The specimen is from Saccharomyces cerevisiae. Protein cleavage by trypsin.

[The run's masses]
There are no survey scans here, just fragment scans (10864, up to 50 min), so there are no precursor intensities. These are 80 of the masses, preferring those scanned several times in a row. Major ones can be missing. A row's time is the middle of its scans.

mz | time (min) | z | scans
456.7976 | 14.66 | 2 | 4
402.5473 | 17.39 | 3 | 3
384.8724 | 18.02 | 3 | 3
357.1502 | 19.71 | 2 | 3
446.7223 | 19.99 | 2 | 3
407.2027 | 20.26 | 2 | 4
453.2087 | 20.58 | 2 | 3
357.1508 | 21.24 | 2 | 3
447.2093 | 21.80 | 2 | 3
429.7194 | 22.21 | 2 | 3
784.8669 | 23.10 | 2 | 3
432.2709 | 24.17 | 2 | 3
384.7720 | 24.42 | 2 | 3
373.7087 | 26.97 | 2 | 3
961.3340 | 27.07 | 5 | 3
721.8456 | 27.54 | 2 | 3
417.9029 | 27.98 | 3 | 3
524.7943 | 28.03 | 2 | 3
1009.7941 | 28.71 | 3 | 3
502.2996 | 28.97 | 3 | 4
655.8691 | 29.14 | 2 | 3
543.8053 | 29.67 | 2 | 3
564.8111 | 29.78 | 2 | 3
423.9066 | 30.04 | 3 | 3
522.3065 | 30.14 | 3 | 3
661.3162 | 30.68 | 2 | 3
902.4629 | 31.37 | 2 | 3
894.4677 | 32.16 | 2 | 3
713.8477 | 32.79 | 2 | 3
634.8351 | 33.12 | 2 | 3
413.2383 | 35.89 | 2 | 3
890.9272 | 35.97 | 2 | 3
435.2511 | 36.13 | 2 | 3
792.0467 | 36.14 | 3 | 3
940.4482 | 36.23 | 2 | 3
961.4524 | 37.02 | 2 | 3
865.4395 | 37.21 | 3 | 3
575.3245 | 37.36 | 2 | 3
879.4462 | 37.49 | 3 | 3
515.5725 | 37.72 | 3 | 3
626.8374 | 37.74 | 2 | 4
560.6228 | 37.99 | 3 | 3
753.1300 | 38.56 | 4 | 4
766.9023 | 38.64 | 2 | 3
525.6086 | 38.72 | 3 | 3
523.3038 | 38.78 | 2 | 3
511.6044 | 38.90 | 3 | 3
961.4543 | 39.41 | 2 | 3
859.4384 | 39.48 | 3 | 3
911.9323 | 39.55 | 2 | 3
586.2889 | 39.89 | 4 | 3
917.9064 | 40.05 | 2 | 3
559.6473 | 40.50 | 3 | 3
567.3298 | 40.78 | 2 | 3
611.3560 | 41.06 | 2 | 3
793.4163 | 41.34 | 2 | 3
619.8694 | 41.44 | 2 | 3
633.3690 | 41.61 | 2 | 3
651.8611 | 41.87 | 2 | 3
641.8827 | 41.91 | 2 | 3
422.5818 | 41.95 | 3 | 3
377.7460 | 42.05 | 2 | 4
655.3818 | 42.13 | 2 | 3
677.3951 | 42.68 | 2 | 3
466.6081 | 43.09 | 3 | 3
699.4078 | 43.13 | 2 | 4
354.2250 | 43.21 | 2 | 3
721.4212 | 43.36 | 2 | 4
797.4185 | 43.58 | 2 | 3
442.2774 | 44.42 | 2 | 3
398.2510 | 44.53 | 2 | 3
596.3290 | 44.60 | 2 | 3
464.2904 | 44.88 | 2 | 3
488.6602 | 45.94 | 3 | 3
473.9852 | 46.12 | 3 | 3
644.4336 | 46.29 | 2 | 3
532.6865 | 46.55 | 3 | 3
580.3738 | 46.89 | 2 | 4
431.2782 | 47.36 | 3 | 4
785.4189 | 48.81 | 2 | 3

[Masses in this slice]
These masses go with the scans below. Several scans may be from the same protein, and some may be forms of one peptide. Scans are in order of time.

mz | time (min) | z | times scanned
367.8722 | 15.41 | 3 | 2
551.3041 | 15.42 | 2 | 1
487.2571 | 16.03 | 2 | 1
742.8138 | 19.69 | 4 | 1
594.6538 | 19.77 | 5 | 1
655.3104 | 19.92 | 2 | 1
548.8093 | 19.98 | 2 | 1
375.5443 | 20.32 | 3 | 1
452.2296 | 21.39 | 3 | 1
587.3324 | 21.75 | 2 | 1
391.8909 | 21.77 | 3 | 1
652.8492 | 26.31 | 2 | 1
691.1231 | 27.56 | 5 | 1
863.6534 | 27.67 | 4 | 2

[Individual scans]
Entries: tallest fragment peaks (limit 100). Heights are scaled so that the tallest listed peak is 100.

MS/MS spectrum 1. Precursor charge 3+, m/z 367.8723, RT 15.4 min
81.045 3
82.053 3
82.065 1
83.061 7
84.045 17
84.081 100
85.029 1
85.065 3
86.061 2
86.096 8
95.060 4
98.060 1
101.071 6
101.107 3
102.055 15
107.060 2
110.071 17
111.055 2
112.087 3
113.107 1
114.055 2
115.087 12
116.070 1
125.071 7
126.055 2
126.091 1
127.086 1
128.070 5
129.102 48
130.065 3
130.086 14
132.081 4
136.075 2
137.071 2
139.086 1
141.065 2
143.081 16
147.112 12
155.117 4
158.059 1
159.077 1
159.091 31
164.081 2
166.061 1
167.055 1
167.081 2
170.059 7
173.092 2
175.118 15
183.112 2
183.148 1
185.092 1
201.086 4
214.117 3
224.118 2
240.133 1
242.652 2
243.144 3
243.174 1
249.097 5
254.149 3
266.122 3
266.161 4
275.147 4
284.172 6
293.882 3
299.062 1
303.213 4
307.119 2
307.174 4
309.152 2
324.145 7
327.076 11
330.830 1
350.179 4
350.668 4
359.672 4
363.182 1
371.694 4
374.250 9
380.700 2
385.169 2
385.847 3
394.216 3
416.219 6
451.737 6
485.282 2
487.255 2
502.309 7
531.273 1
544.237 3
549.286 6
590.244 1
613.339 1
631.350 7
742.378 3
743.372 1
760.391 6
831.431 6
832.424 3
Assigned peaks: [(175.12, "y1"), (303.21, "y2"), (374.25, "y3"), (502.31, "y4"), (631.35, "y5"), (760.39, "y6"), (380.70, "y6(2+)"), (831.43, "y7"), (416.22, "y7(2+)"), (451.74, "y8(2+)"), (487.26, "y9(2+)"), (485.28, "y4-NH3"), (243.14, "y4-NH3(2+)"), (613.34, "y5-H2O"), (307.17, "y5-H2O(2+)"), (742.38, "y6-H2O"), (743.37, "y6-NH3"), (371.69, "y6-H2O(2+)"), (183.11, "b2-NH3"), (254.15, "b3-NH3"), (127.09, "b3-H2O(2+)"), (101.11, "a1"), (84.05, "imm E-H2O"), (84.08, "imm K-NH3"), (101.07, "imm Q"), (102.06, "imm E"), (112.09, "imm R-NH3")]
Candidates:
#1 KAAAEEQAKR (99%)
From: Protein SSD1 (SSD1, P24276)

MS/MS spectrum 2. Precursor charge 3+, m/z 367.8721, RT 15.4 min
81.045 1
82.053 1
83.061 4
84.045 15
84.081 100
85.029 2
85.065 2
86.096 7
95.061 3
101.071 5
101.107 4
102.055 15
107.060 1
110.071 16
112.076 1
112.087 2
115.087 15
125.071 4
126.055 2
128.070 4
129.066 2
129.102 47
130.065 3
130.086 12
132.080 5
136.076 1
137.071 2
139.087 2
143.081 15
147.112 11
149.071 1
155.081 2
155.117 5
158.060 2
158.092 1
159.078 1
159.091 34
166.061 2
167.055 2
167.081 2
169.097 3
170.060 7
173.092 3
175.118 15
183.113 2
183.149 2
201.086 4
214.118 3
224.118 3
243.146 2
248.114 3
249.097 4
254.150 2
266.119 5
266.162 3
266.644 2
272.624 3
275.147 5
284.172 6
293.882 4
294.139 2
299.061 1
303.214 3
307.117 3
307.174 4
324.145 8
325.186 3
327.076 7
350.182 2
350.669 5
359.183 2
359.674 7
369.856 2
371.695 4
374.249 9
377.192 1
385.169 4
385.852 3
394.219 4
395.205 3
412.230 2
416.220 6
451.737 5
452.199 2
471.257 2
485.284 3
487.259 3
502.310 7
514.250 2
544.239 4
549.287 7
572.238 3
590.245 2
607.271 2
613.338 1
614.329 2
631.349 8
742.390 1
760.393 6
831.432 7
The same precursor as scan 1 and at about the same time. Recurring here: that scan's y3, y4, y5, y6, y7, y7(2+), y8(2+) and y9(2+).
Assigned peaks: [(175.12, "y1"), (303.21, "y2"), (374.25, "y3"), (502.31, "y4"), (631.35, "y5"), (760.39, "y6"), (831.43, "y7"), (416.22, "y7(2+)"), (451.74, "y8(2+)"), (487.26, "y9(2+)"), (471.26, "b5"), (158.09, "y1-NH3"), (485.28, "y4-NH3"), (243.15, "y4-NH3(2+)"), (613.34, "y5-H2O"), (614.33, "y5-NH3"), (307.17, "y5-H2O(2+)"), (742.39, "y6-H2O"), (371.70, "y6-H2O(2+)"), (183.11, "b2-NH3"), (254.15, "b3-NH3"), (325.19, "b4-NH3"), (101.11, "a1"), (84.05, "imm E-H2O"), (84.08, "imm K-NH3"), (101.07, "imm Q"), (102.06, "imm E"), (112.09, "imm R-NH3")]
Candidates:
#1 KAAAEEQAKR (99%)
From: Protein SSD1 (SSD1, P24276)

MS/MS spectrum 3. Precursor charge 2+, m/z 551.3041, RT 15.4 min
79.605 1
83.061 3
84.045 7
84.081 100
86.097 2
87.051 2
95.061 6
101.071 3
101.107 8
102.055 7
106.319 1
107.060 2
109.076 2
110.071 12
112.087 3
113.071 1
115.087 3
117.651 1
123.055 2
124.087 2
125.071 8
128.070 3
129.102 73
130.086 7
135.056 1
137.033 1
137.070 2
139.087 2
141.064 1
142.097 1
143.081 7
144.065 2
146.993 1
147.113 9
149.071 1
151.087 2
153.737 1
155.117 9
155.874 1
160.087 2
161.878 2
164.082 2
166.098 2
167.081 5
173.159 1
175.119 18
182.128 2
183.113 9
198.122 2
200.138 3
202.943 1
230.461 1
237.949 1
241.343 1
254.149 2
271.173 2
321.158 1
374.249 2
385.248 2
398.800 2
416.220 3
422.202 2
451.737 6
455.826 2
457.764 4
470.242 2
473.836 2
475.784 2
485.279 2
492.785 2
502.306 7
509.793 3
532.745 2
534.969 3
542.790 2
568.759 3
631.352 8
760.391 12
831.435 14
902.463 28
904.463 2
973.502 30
The same neutral mass as scan 2, in a different charge state and at about the same time. Recurring here: that scan's y1, y3, y4, y5, y6, y7, y7(2+) and y8(2+).
Assigned peaks: [(175.12, "y1"), (374.25, "y3"), (502.31, "y4"), (631.35, "y5"), (760.39, "y6"), (831.44, "y7"), (416.22, "y7(2+)"), (902.46, "y8"), (451.74, "y8(2+)"), (973.50, "y9"), (200.14, "b2"), (271.17, "b3"), (485.28, "y4-NH3"), (182.13, "b2-H2O"), (183.11, "b2-NH3"), (254.15, "b3-NH3"), (101.11, "a1"), (542.79, "p-NH3(2+)"), (84.05, "imm E-H2O"), (84.08, "imm K-NH3"), (101.07, "imm Q"), (102.06, "imm E"), (112.09, "imm R-NH3")]
Candidates:
#1 KAAAEEQAKR (99%)
From: Protein SSD1 (SSD1, P24276)

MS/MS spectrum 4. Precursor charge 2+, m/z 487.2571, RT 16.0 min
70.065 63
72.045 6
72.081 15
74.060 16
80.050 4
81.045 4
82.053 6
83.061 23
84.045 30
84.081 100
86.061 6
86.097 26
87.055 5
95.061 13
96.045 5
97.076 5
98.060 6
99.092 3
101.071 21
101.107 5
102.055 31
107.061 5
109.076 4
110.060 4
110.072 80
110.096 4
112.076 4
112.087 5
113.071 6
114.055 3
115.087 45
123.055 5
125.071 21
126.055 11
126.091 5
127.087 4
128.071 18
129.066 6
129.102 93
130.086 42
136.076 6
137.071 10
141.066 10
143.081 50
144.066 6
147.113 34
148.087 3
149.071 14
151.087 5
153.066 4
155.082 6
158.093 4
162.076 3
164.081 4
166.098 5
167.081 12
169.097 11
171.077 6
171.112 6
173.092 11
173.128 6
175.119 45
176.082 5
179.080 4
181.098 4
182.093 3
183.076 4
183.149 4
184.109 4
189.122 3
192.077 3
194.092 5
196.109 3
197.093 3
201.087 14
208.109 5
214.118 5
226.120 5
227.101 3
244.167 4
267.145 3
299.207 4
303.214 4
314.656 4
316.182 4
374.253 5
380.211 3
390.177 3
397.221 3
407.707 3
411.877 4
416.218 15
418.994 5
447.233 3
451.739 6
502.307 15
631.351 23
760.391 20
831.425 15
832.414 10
Against scan 3, this peptide measures about 128.09 Da lighter. The peaks in common include scan 3's y1, y3, y4, y5, y6, y7, y7(2+) and y8(2+). Shifted by that mass: scan 3's b3 to 143.08 (b2 here).
Assigned peaks: [(175.12, "y1"), (303.21, "y2"), (374.25, "y3"), (502.31, "y4"), (631.35, "y5"), (316.18, "y5(2+)"), (760.39, "y6"), (831.43, "y7"), (416.22, "y7(2+)"), (451.74, "y8(2+)"), (143.08, "b2"), (214.12, "b3"), (158.09, "y1-NH3"), (407.71, "y7-NH3(2+)"), (125.07, "b2-H2O"), (196.11, "b3-H2O"), (115.09, "a2"), (84.05, "imm E-H2O"), (84.08, "imm K-NH3"), (101.07, "imm Q"), (101.11, "imm K"), (102.06, "imm E"), (112.09, "imm R-NH3")]
Candidates:
#1 AAAEEQAKR (99%)
From: Protein SSD1 (SSD1, P24276)

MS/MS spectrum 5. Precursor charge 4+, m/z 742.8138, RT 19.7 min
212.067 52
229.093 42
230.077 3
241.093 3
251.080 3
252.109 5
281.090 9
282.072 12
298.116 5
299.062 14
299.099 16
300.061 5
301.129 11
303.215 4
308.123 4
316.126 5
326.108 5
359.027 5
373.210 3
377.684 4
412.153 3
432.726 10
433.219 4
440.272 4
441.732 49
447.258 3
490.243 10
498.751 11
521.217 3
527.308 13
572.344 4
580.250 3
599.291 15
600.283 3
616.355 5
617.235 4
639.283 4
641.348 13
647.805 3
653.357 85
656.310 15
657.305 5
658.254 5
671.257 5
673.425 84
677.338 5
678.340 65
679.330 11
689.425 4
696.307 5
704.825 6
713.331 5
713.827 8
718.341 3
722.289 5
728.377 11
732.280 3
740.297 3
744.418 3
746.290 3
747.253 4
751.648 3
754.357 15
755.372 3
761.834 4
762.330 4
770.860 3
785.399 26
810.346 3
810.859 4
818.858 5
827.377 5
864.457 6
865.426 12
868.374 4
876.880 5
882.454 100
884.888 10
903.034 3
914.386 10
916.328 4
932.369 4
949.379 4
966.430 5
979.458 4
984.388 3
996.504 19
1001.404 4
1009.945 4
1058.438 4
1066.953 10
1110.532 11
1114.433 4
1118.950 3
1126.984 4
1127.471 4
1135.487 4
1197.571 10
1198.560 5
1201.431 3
Assigned peaks: [(303.22, "y2"), (440.27, "y3"), (527.31, "y4"), (641.35, "y5"), (728.38, "y6"), (785.40, "y7"), (882.45, "y8"), (441.73, "y8(2+)"), (996.50, "y9"), (498.75, "y9(2+)"), (1110.53, "y10"), (1197.57, "y11"), (599.29, "y11(2+)"), (656.31, "y12(2+)"), (713.33, "y13(2+)"), (827.38, "y15(2+)"), (884.89, "y16(2+)"), (966.43, "y17(2+)"), (1009.95, "y18(2+)"), (1066.95, "y19(2+)"), (1135.49, "y20(2+)"), (229.09, "b2"), (316.13, "b3"), (658.25, "b11(2+)"), (864.46, "y8-H2O"), (865.43, "y8-NH3"), (432.73, "y8-H2O(2+)"), (433.22, "y8-NH3(2+)"), (979.46, "y9-NH3"), (490.24, "y9-NH3(2+)"), (647.81, "y12-NH3(2+)"), (704.83, "y13-NH3(2+)"), (761.83, "y14-NH3(2+)"), (818.86, "y15-NH3(2+)"), (1058.44, "y19-NH3(2+)"), (1126.98, "y20-NH3(2+)"), (212.07, "b2-NH3"), (298.12, "b3-H2O"), (299.10, "b3-NH3"), (932.37, "b8-H2O"), (230.08, "DN internal"), (252.11, "HN internal"), (301.13, "YH internal"), (308.12, "SGY internal"), (521.22, "GYYH internal"), (580.25, "PGSNSH internal"), (713.83, "y13(2+) M+1"), (762.33, "y14-NH3(2+) M+1")]
Candidates:
#1 NNSGYYHNSYDNNNNSNNPGSNSHRK (99%)
From: Protein SSD1 (SSD1, P24276)

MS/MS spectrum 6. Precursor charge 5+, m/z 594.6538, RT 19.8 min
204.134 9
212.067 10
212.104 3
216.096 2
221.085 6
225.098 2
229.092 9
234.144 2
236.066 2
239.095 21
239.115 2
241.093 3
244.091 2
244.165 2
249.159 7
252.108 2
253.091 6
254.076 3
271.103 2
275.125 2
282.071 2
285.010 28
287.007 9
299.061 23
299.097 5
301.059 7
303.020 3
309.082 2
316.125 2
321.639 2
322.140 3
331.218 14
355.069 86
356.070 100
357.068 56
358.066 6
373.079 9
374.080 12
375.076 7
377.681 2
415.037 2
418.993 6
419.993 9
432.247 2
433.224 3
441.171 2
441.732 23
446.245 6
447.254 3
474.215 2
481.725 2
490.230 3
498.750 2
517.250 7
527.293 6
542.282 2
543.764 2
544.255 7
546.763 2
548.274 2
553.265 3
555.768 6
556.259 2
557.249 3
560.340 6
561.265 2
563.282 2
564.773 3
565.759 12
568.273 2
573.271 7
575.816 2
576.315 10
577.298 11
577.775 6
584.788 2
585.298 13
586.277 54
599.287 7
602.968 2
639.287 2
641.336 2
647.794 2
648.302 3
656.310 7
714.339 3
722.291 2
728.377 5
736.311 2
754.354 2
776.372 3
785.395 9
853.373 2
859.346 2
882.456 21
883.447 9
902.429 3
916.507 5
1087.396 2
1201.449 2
Assigned peaks: [(641.34, "y5"), (728.38, "y6"), (785.40, "y7"), (882.46, "y8"), (441.73, "y8(2+)"), (498.75, "y9(2+)"), (555.77, "y10(2+)"), (599.29, "y11(2+)"), (656.31, "y12(2+)"), (229.09, "b2"), (316.13, "b3"), (490.23, "y9-NH3(2+)"), (546.76, "y10-H2O(2+)"), (647.79, "y12-NH3(2+)"), (212.07, "b2-NH3"), (299.10, "b3-NH3"), (648.30, "y12-NH3(2+) M+1")]
Candidates:
#1 NNSGYYHNSYDNNNNSNNPGSNSHRK as its M+1 isotope (85%)
From: Protein SSD1 (SSD1, P24276)

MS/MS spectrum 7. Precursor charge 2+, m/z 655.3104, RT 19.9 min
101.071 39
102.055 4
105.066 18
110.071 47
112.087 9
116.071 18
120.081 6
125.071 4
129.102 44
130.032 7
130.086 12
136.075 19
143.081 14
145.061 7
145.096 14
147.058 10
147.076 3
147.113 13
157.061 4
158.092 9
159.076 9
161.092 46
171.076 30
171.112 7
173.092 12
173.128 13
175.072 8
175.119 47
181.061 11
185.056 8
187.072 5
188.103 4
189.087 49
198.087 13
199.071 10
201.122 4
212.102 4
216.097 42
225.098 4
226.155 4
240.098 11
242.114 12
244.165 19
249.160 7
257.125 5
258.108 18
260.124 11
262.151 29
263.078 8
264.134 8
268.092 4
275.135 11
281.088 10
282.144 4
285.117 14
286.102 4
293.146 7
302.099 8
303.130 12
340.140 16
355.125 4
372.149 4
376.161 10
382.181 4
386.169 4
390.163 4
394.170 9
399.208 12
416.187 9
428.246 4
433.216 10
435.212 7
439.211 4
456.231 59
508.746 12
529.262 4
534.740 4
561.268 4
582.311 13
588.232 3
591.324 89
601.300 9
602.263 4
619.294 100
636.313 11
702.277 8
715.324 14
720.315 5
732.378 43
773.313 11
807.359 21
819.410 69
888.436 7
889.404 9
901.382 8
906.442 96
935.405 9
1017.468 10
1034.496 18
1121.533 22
Assigned peaks: [(175.12, "y1"), (262.15, "y2"), (399.21, "y3"), (456.23, "y4"), (619.29, "y5"), (732.38, "y6"), (819.41, "y7"), (906.44, "y8"), (1034.50, "y9"), (1121.53, "y10"), (561.27, "y10(2+)"), (189.09, "b2"), (158.09, "y1-NH3"), (382.18, "y3-NH3"), (602.26, "y5-NH3"), (888.44, "y8-H2O"), (1017.47, "y9-NH3"), (508.75, "y9-H2O(2+)"), (171.08, "b2-H2O"), (258.11, "b3-H2O"), (386.17, "b4-H2O"), (161.09, "a2"), (147.08, "SS-CO internal"), (157.06, "SS-H2O internal"), (173.13, "SI-CO internal"), (175.07, "SS internal"), (188.10, "SQ-CO internal"), (198.09, "SQ-H2O internal"), (201.12, "SI internal"), (216.10, "SQ internal"), (225.10, "HS internal"), (285.12, "SSQ-H2O internal"), (303.13, "SSQ internal"), (390.16, "SSQS internal"), (101.07, "imm Q"), (110.07, "imm H"), (112.09, "imm R-NH3"), (136.08, "imm Y")]
Candidates:
#1 TSSQSSIYGHSR (99%)
From: Protein SSD1 (SSD1, P24276)

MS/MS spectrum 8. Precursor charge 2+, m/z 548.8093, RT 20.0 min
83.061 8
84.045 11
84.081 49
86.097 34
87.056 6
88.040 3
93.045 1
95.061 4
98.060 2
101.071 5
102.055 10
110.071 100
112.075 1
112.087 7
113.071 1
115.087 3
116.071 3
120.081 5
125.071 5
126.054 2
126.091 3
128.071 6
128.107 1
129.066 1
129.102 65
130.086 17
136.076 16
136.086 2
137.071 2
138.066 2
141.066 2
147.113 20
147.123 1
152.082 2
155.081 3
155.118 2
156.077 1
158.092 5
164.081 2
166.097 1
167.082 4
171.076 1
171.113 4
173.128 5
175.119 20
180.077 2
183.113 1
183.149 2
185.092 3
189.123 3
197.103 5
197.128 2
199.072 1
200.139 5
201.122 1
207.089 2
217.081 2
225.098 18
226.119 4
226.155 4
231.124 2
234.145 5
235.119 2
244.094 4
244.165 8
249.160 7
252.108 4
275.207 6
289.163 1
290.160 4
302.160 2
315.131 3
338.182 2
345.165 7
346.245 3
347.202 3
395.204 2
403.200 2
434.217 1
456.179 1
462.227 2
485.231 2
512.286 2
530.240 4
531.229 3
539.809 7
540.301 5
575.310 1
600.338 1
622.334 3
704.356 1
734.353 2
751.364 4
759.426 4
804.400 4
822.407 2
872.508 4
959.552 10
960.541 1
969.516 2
Assigned peaks: [(147.11, "y1"), (275.21, "y2"), (346.25, "y3"), (759.43, "y7"), (872.51, "y8"), (959.55, "y9"), (225.10, "b2"), (338.18, "b3"), (395.20, "b4"), (622.33, "b6"), (751.36, "b7"), (822.41, "b8"), (129.10, "y1-H2O"), (130.09, "y1-NH3"), (207.09, "b2-H2O"), (734.35, "b7-NH3"), (804.40, "b8-H2O"), (403.20, "b8-NH3(2+)"), (197.10, "a2"), (539.81, "p-H2O(2+)"), (540.30, "p-NH3(2+)"), (315.13, "NEA internal"), (84.05, "imm E-H2O"), (84.08, "imm K-NH3"), (86.10, "imm L/I"), (87.06, "imm N"), (102.06, "imm E"), (110.07, "imm H")]
Candidates:
#1 HSLGLNEAKK (99%)
From: Protein SSD1 (SSD1, P24276)

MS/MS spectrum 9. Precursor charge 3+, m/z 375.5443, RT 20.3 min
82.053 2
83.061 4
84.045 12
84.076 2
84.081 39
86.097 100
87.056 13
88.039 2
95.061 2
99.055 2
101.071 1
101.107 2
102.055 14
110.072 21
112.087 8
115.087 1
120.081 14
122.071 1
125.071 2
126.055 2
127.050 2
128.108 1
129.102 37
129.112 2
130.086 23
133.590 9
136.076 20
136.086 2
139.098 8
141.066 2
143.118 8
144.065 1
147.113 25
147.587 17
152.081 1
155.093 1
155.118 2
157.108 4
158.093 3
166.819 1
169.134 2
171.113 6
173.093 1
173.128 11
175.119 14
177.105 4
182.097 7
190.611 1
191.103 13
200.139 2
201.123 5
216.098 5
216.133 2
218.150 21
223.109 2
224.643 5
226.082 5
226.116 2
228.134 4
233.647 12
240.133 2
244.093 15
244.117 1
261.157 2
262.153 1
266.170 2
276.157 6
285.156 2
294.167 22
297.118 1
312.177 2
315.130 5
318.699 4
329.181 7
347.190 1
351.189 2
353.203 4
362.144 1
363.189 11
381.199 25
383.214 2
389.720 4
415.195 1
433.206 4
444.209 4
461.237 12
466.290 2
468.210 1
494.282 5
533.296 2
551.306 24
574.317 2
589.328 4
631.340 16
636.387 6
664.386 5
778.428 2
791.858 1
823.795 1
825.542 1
Assigned peaks: [(147.11, "y1"), (218.15, "y2"), (347.19, "y3"), (461.24, "y4"), (574.32, "y5"), (631.34, "y6"), (294.17, "b2"), (147.59, "b2(2+)"), (381.20, "b3"), (191.10, "b3(2+)"), (494.28, "b4"), (551.31, "b5"), (276.16, "b5(2+)"), (664.39, "b6"), (778.43, "b7"), (389.72, "b7(2+)"), (129.10, "y1-H2O"), (130.09, "y1-NH3"), (200.14, "y2-H2O"), (201.12, "y2-NH3"), (329.18, "y3-H2O"), (444.21, "y4-NH3"), (363.19, "b3-H2O"), (182.10, "b3-H2O(2+)"), (533.30, "b5-H2O"), (129.11, "a1"), (266.17, "a2"), (353.20, "a3"), (466.29, "a4"), (143.12, "LG-CO internal"), (171.11, "LG internal"), (216.10, "NE-CO internal"), (226.08, "NE-H2O internal"), (228.13, "LN internal"), (244.09, "NE internal"), (285.16, "GLN internal"), (297.12, "NEA-H2O internal"), (315.13, "NEA internal"), (84.05, "imm E-H2O"), (84.08, "imm K-NH3"), (86.10, "imm L/I"), (87.06, "imm N"), (101.11, "imm K"), (102.06, "imm E"), (110.07, "imm H"), (112.09, "imm R-NH3")]
Candidates:
#1 RHSLGLNEAK (99%)
From: Protein SSD1 (SSD1, P24276)

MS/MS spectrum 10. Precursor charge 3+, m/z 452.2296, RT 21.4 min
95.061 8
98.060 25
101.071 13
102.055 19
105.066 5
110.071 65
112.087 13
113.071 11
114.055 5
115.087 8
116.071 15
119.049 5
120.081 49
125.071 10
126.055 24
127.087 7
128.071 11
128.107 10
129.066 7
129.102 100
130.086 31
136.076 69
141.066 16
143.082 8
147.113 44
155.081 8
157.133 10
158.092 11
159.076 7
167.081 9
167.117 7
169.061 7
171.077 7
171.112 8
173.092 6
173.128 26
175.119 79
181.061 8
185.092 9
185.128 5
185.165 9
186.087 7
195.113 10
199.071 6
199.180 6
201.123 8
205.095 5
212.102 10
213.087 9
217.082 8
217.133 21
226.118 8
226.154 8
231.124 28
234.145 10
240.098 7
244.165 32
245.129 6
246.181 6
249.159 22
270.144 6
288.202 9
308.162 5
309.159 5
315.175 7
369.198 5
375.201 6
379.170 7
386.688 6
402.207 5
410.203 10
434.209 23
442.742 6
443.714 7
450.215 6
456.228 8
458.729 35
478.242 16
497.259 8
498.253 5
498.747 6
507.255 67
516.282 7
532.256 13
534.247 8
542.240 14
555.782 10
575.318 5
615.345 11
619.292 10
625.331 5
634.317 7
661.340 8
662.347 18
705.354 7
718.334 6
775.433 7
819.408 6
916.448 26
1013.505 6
Assigned peaks: [(175.12, "y1"), (369.20, "y3"), (497.26, "y4"), (634.32, "y5"), (705.35, "y6"), (410.20, "y7(2+)"), (916.45, "y8"), (458.73, "y8(2+)"), (1013.51, "y9"), (507.26, "y9(2+)"), (555.78, "y10(2+)"), (245.13, "b2"), (158.09, "y1-NH3"), (450.22, "y8-NH3(2+)"), (498.75, "y9-NH3(2+)"), (217.13, "a2"), (101.07, "imm Q"), (110.07, "imm H"), (112.09, "imm R-NH3"), (120.08, "imm F")]
Candidates:
#1 FPPPPNAHQGHR (99%)
From: Protein SSD1 (SSD1, P24276)

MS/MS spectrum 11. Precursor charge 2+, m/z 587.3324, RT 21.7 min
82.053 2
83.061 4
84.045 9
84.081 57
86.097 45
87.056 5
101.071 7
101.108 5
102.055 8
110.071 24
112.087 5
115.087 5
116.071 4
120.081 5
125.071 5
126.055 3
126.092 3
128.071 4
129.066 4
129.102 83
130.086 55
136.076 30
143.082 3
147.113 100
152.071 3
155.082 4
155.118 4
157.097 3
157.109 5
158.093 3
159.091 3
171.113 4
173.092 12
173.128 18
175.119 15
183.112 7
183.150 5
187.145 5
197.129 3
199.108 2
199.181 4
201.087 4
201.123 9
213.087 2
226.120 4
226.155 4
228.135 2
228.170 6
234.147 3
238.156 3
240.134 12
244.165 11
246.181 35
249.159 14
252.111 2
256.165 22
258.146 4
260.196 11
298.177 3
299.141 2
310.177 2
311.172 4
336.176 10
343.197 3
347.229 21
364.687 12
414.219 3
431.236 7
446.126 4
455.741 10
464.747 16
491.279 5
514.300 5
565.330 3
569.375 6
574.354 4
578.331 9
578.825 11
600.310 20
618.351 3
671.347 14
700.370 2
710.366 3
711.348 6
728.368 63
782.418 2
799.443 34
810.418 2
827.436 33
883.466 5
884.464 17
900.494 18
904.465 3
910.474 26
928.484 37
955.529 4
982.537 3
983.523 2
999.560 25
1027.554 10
Assigned peaks: [(147.11, "y1"), (246.18, "y2"), (347.23, "y3"), (574.35, "y6"), (904.47, "y10"), (600.31, "b6"), (671.35, "b7"), (336.18, "b7(2+)"), (728.37, "b8"), (364.69, "b8(2+)"), (827.44, "b9"), (414.22, "b9(2+)"), (928.48, "b10"), (464.75, "b10(2+)"), (1027.55, "b11"), (129.10, "y1-H2O"), (130.09, "y1-NH3"), (228.17, "y2-H2O"), (343.20, "y7-H2O(2+)"), (711.35, "b8-NH3"), (910.47, "b10-H2O"), (455.74, "b10-H2O(2+)"), (700.37, "a8"), (799.44, "a9"), (900.49, "a10"), (999.56, "a11"), (578.33, "p-H2O(2+)"), (578.83, "p-NH3(2+)"), (101.07, "AG-CO internal"), (129.07, "AG internal"), (157.10, "GV internal"), (173.09, "EA-CO internal"), (173.13, "IS-CO internal"), (183.11, "IS-H2O internal"), (201.09, "EA internal"), (201.12, "IS internal"), (228.14, "AGV internal"), (240.13, "ISG-H2O internal"), (258.15, "ISG internal"), (84.05, "imm E-H2O"), (84.08, "imm K-NH3"), (86.10, "imm L/I"), (101.11, "imm K"), (102.06, "imm E"), (112.09, "imm R-NH3")]
Candidates:
#1 RISGGEAGVTVK (99%)
From: Protein SSD1 (SSD1, P24276)

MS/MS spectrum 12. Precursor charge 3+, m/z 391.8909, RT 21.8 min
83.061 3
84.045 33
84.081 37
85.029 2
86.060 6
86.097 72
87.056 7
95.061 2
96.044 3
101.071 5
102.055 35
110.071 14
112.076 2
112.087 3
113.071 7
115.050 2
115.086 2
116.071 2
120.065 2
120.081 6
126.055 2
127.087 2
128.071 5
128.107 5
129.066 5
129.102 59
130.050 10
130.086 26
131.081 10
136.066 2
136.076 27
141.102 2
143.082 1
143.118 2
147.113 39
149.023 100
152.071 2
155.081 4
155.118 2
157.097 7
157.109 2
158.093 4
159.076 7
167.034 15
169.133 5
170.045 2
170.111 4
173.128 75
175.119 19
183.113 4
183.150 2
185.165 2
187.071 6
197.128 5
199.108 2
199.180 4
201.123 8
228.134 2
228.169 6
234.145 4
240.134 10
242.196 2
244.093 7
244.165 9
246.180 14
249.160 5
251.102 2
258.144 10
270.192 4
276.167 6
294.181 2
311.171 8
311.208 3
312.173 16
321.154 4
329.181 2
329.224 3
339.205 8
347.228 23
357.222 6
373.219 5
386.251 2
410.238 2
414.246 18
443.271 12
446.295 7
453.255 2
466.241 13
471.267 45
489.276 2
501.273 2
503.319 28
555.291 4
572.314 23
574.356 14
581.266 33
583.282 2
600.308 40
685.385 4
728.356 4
The same neutral mass as scan 11, in a different charge state and at about the same time. Shared peaks include scan 11's b6, y1, y2, y3 and y6.
Assigned peaks: [(147.11, "y1"), (246.18, "y2"), (347.23, "y3"), (446.30, "y4"), (503.32, "y5"), (574.36, "y6"), (270.19, "b2"), (357.22, "b3"), (414.25, "b4"), (471.27, "b5"), (600.31, "b6"), (129.10, "y1-H2O"), (130.09, "y1-NH3"), (228.17, "y2-H2O"), (685.39, "y7-H2O"), (127.09, "b2-NH3(2+)"), (170.11, "b3-H2O(2+)"), (453.26, "b5-H2O"), (583.28, "b6-NH3"), (242.20, "a2"), (386.25, "a4"), (443.27, "a5"), (572.31, "a6"), (228.13, "AGV internal"), (240.13, "ISG-H2O internal"), (244.09, "GGE internal"), (258.14, "ISG internal"), (329.18, "AGVT internal"), (84.05, "imm E-H2O"), (84.08, "imm K-NH3"), (86.10, "imm L/I"), (102.06, "imm E"), (112.09, "imm R-NH3")]
Candidates:
#1 RISGGEAGVTVK (99%)
From: Protein SSD1 (SSD1, P24276)

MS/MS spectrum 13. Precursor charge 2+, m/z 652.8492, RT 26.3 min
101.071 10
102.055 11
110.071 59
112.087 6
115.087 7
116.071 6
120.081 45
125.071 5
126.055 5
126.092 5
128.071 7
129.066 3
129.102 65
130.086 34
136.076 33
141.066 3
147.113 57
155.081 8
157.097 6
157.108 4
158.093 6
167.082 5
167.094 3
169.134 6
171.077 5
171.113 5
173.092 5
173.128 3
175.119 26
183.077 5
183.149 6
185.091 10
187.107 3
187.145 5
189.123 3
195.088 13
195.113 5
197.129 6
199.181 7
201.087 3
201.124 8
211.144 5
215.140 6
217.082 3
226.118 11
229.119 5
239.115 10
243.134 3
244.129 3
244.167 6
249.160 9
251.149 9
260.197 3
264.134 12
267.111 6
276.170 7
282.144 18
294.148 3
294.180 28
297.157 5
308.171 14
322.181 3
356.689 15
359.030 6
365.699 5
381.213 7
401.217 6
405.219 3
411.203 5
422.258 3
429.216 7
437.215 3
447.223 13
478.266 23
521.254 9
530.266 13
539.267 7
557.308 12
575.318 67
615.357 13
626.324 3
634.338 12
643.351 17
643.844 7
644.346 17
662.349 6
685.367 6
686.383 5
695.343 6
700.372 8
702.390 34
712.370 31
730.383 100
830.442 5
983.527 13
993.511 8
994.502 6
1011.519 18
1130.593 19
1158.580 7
Assigned peaks: [(147.11, "y1"), (294.18, "y2"), (381.21, "y3"), (478.27, "y4"), (575.32, "y5"), (662.35, "y6"), (530.27, "b5"), (643.35, "b6"), (322.18, "b6(2+)"), (730.38, "b7"), (365.70, "b7(2+)"), (1011.52, "b10"), (1158.58, "b11"), (129.10, "y1-H2O"), (130.09, "y1-NH3"), (276.17, "y2-H2O"), (557.31, "y5-H2O"), (1130.59, "y11-H2O"), (626.32, "b6-NH3"), (712.37, "b7-H2O"), (356.69, "b7-H2O(2+)"), (405.22, "b8-H2O(2+)"), (993.51, "b10-H2O"), (994.50, "b10-NH3"), (615.36, "a6"), (702.39, "a7"), (983.53, "a10"), (643.84, "p-H2O(2+)"), (155.08, "AT-H2O internal"), (157.10, "SP-CO internal"), (167.08, "SP-H2O internal"), (173.09, "AT internal"), (173.13, "LS-CO internal"), (185.09, "SP internal"), (195.11, "PP internal"), (201.12, "LS internal"), (264.13, "SPP-H2O internal"), (282.14, "SPP internal"), (429.22, "PPSF internal"), (112.09, "imm R-NH3"), (120.08, "imm F")]
Candidates:
#1 RATSNLSPPSFK (99%)
From: Protein SSD1 (SSD1, P24276)

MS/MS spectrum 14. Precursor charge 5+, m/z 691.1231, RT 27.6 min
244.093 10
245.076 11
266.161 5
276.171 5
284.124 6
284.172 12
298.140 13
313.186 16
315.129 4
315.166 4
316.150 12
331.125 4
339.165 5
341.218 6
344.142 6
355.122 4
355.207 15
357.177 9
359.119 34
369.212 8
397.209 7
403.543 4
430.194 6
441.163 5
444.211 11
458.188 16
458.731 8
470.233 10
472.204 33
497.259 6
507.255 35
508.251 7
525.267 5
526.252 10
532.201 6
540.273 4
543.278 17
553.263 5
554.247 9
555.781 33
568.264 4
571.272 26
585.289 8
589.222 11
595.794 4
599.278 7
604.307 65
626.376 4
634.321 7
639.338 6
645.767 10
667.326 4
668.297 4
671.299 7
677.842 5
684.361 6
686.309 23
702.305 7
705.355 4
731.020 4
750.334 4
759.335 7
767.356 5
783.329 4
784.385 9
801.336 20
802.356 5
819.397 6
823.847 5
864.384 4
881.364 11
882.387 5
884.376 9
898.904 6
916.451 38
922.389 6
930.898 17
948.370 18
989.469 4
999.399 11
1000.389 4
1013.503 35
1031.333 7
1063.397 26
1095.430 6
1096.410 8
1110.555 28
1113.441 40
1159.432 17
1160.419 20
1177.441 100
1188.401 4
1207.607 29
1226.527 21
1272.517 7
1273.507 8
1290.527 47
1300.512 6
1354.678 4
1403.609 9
Against scan 10, the neutral mass is about 2096.91 Da heavier. Shared peaks include that scan's y4, y5, y6, y8, y8(2+), y9, y9(2+) and y10(2+).
Assigned peaks: [(497.26, "y4"), (634.32, "y5"), (705.36, "y6"), (819.40, "y7"), (916.45, "y8"), (458.73, "y8(2+)"), (1013.50, "y9"), (507.26, "y9(2+)"), (1110.56, "y10"), (555.78, "y10(2+)"), (1207.61, "y11"), (604.31, "y11(2+)"), (1354.68, "y12"), (677.84, "y12(2+)"), (316.15, "b3"), (543.28, "b5"), (595.79, "y11-NH3(2+)"), (298.14, "b3-H2O"), (397.21, "b4-H2O"), (525.27, "b5-H2O"), (526.25, "b5-NH3"), (315.13, "QAD internal"), (315.17, "SVQ internal"), (331.13, "QSD internal"), (430.19, "DSVQ internal")]
Candidates:
#1 IDSVQADSGSNSTTEQSDFKFPPPPNAHQGHR (90%)
From: Protein SSD1 (SSD1, P24276)

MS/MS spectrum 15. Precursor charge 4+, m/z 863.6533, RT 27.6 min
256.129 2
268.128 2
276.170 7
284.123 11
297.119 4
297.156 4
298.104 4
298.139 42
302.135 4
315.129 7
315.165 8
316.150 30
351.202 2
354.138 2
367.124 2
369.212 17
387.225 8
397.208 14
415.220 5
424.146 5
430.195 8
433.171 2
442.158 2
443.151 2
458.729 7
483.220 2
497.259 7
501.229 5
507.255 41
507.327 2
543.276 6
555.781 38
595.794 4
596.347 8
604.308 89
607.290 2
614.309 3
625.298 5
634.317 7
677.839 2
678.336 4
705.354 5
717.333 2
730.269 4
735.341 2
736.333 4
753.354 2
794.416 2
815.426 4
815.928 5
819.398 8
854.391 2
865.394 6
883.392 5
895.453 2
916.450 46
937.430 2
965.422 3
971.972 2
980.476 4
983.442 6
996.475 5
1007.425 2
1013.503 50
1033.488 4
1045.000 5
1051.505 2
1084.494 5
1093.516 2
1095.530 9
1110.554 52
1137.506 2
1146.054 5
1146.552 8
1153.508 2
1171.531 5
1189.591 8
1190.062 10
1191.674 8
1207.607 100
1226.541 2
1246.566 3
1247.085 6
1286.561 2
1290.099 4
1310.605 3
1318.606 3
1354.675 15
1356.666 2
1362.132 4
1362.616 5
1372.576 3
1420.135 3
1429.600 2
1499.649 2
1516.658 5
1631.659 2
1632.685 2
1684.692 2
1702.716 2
The same neutral mass as scan 14, at another charge and at about the same time. Shared peaks include that scan's y9, y9(2+), y10, y10(2+), y11, y11(2+), y12 and y12(2+).
Assigned peaks: [(497.26, "y4"), (634.32, "y5"), (705.35, "y6"), (819.40, "y7"), (916.45, "y8"), (458.73, "y8(2+)"), (1013.50, "y9"), (507.26, "y9(2+)"), (1110.55, "y10"), (555.78, "y10(2+)"), (1207.61, "y11"), (604.31, "y11(2+)"), (1354.68, "y12"), (677.84, "y12(2+)"), (815.43, "y14(2+)"), (980.48, "y17(2+)"), (1045.00, "y18(2+)"), (1095.53, "y19(2+)"), (1146.05, "y20(2+)"), (1290.10, "y23(2+)"), (1318.61, "y24(2+)"), (1362.13, "y25(2+)"), (316.15, "b3"), (415.22, "b4"), (543.28, "b5"), (614.31, "b6"), (1171.53, "b22(2+)"), (996.48, "y9-NH3"), (1093.52, "y10-NH3"), (595.79, "y11-NH3(2+)"), (971.97, "y17-NH3(2+)"), (298.14, "b3-H2O"), (397.21, "b4-H2O"), (387.23, "a4"), (276.17, "FK internal"), (284.12, "DSV-H2O internal"), (297.16, "SVQ-H2O internal"), (302.14, "DSV internal"), (315.13, "QAD internal"), (315.17, "SVQ internal"), (430.20, "DSVQ internal"), (815.93, "y14(2+) M+1"), (1146.55, "y20(2+) M+1")]
Candidates:
#1 IDSVQADSGSNSTTEQSDFKFPPPPNAHQGHR (99%)
From: Protein SSD1 (SSD1, P24276)

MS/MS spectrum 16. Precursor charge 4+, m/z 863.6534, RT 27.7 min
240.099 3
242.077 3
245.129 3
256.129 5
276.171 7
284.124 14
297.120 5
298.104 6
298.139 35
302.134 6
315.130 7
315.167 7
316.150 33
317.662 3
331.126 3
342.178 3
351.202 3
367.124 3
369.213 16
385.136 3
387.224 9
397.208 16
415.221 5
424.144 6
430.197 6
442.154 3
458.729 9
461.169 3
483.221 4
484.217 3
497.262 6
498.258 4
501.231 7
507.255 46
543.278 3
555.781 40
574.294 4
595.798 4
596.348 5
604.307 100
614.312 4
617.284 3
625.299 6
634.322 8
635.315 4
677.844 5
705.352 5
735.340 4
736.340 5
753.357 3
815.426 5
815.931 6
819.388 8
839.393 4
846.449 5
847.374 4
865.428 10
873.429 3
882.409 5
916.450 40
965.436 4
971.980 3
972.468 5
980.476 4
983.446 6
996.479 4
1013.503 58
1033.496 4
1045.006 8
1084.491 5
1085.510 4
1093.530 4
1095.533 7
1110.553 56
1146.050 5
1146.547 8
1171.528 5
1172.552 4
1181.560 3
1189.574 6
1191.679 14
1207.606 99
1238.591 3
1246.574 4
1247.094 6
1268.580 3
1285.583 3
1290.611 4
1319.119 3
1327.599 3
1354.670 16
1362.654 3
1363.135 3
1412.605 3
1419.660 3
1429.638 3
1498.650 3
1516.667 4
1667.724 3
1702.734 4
Same precursor as scan 15 and at about the same time. The peaks in common include scan 15's y11(2+), y12, y12(2+), y14(2+), y17(2+), y18(2+), y19(2+) and y20(2+).
Assigned peaks: [(497.26, "y4"), (634.32, "y5"), (317.66, "y5(2+)"), (705.35, "y6"), (819.39, "y7"), (916.45, "y8"), (458.73, "y8(2+)"), (1013.50, "y9"), (507.26, "y9(2+)"), (1110.55, "y10"), (555.78, "y10(2+)"), (1207.61, "y11"), (604.31, "y11(2+)"), (1354.67, "y12"), (677.84, "y12(2+)"), (815.43, "y14(2+)"), (980.48, "y17(2+)"), (1045.01, "y18(2+)"), (1095.53, "y19(2+)"), (1146.05, "y20(2+)"), (1189.57, "y21(2+)"), (1246.57, "y22(2+)"), (1419.66, "y26(2+)"), (316.15, "b3"), (415.22, "b4"), (543.28, "b5"), (614.31, "b6"), (1171.53, "b22(2+)"), (1268.58, "b24(2+)"), (617.28, "y5-NH3"), (996.48, "y9-NH3"), (1093.53, "y10-NH3"), (595.80, "y11-NH3(2+)"), (971.98, "y17-NH3(2+)"), (298.14, "b3-H2O"), (397.21, "b4-H2O"), (387.22, "a4"), (245.13, "FP internal"), (276.17, "FK internal"), (284.12, "DSV-H2O internal"), (302.13, "DSV internal"), (315.13, "QAD internal"), (315.17, "SVQ internal"), (331.13, "QSD internal"), (430.20, "DSVQ internal"), (815.93, "y14(2+) M+1"), (1146.55, "y20(2+) M+1")]
Candidates:
#1 IDSVQADSGSNSTTEQSDFKFPPPPNAHQGHR (99%)
From: Protein SSD1 (SSD1, P24276)

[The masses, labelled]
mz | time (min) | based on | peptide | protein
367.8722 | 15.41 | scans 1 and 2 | KAAAEEQAKR | SSD1
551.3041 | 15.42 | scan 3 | KAAAEEQAKR | SSD1
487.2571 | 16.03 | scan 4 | AAAEEQAKR | SSD1
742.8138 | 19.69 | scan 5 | NNSGYYHNSYDNNNNSNNPGSNSHRK | SSD1
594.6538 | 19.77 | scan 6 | NNSGYYHNSYDNNNNSNNPGSNSHRK as its M+1 isotope | SSD1
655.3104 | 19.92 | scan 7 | TSSQSSIYGHSR | SSD1
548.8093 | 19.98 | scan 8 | HSLGLNEAKK | SSD1
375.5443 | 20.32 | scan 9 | RHSLGLNEAK | SSD1
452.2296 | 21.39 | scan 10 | FPPPPNAHQGHR | SSD1
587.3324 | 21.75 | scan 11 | RISGGEAGVTVK | SSD1
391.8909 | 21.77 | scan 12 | RISGGEAGVTVK | SSD1
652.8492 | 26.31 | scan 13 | RATSNLSPPSFK | SSD1
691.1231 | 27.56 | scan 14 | IDSVQADSGSNSTTEQSDFKFPPPPNAHQGHR | SSD1
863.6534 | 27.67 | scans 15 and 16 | IDSVQADSGSNSTTEQSDFKFPPPPNAHQGHR | SSD1

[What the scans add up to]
- Scans 1, 2, 3, 4, 5, 6, 7, 8, 9, 10, 11, 12, 13, 14, 15 and 16: 10 peptides of Protein SSD1 (SSD1, P24276). These scans cover residues 124-236 of its 1250 residues.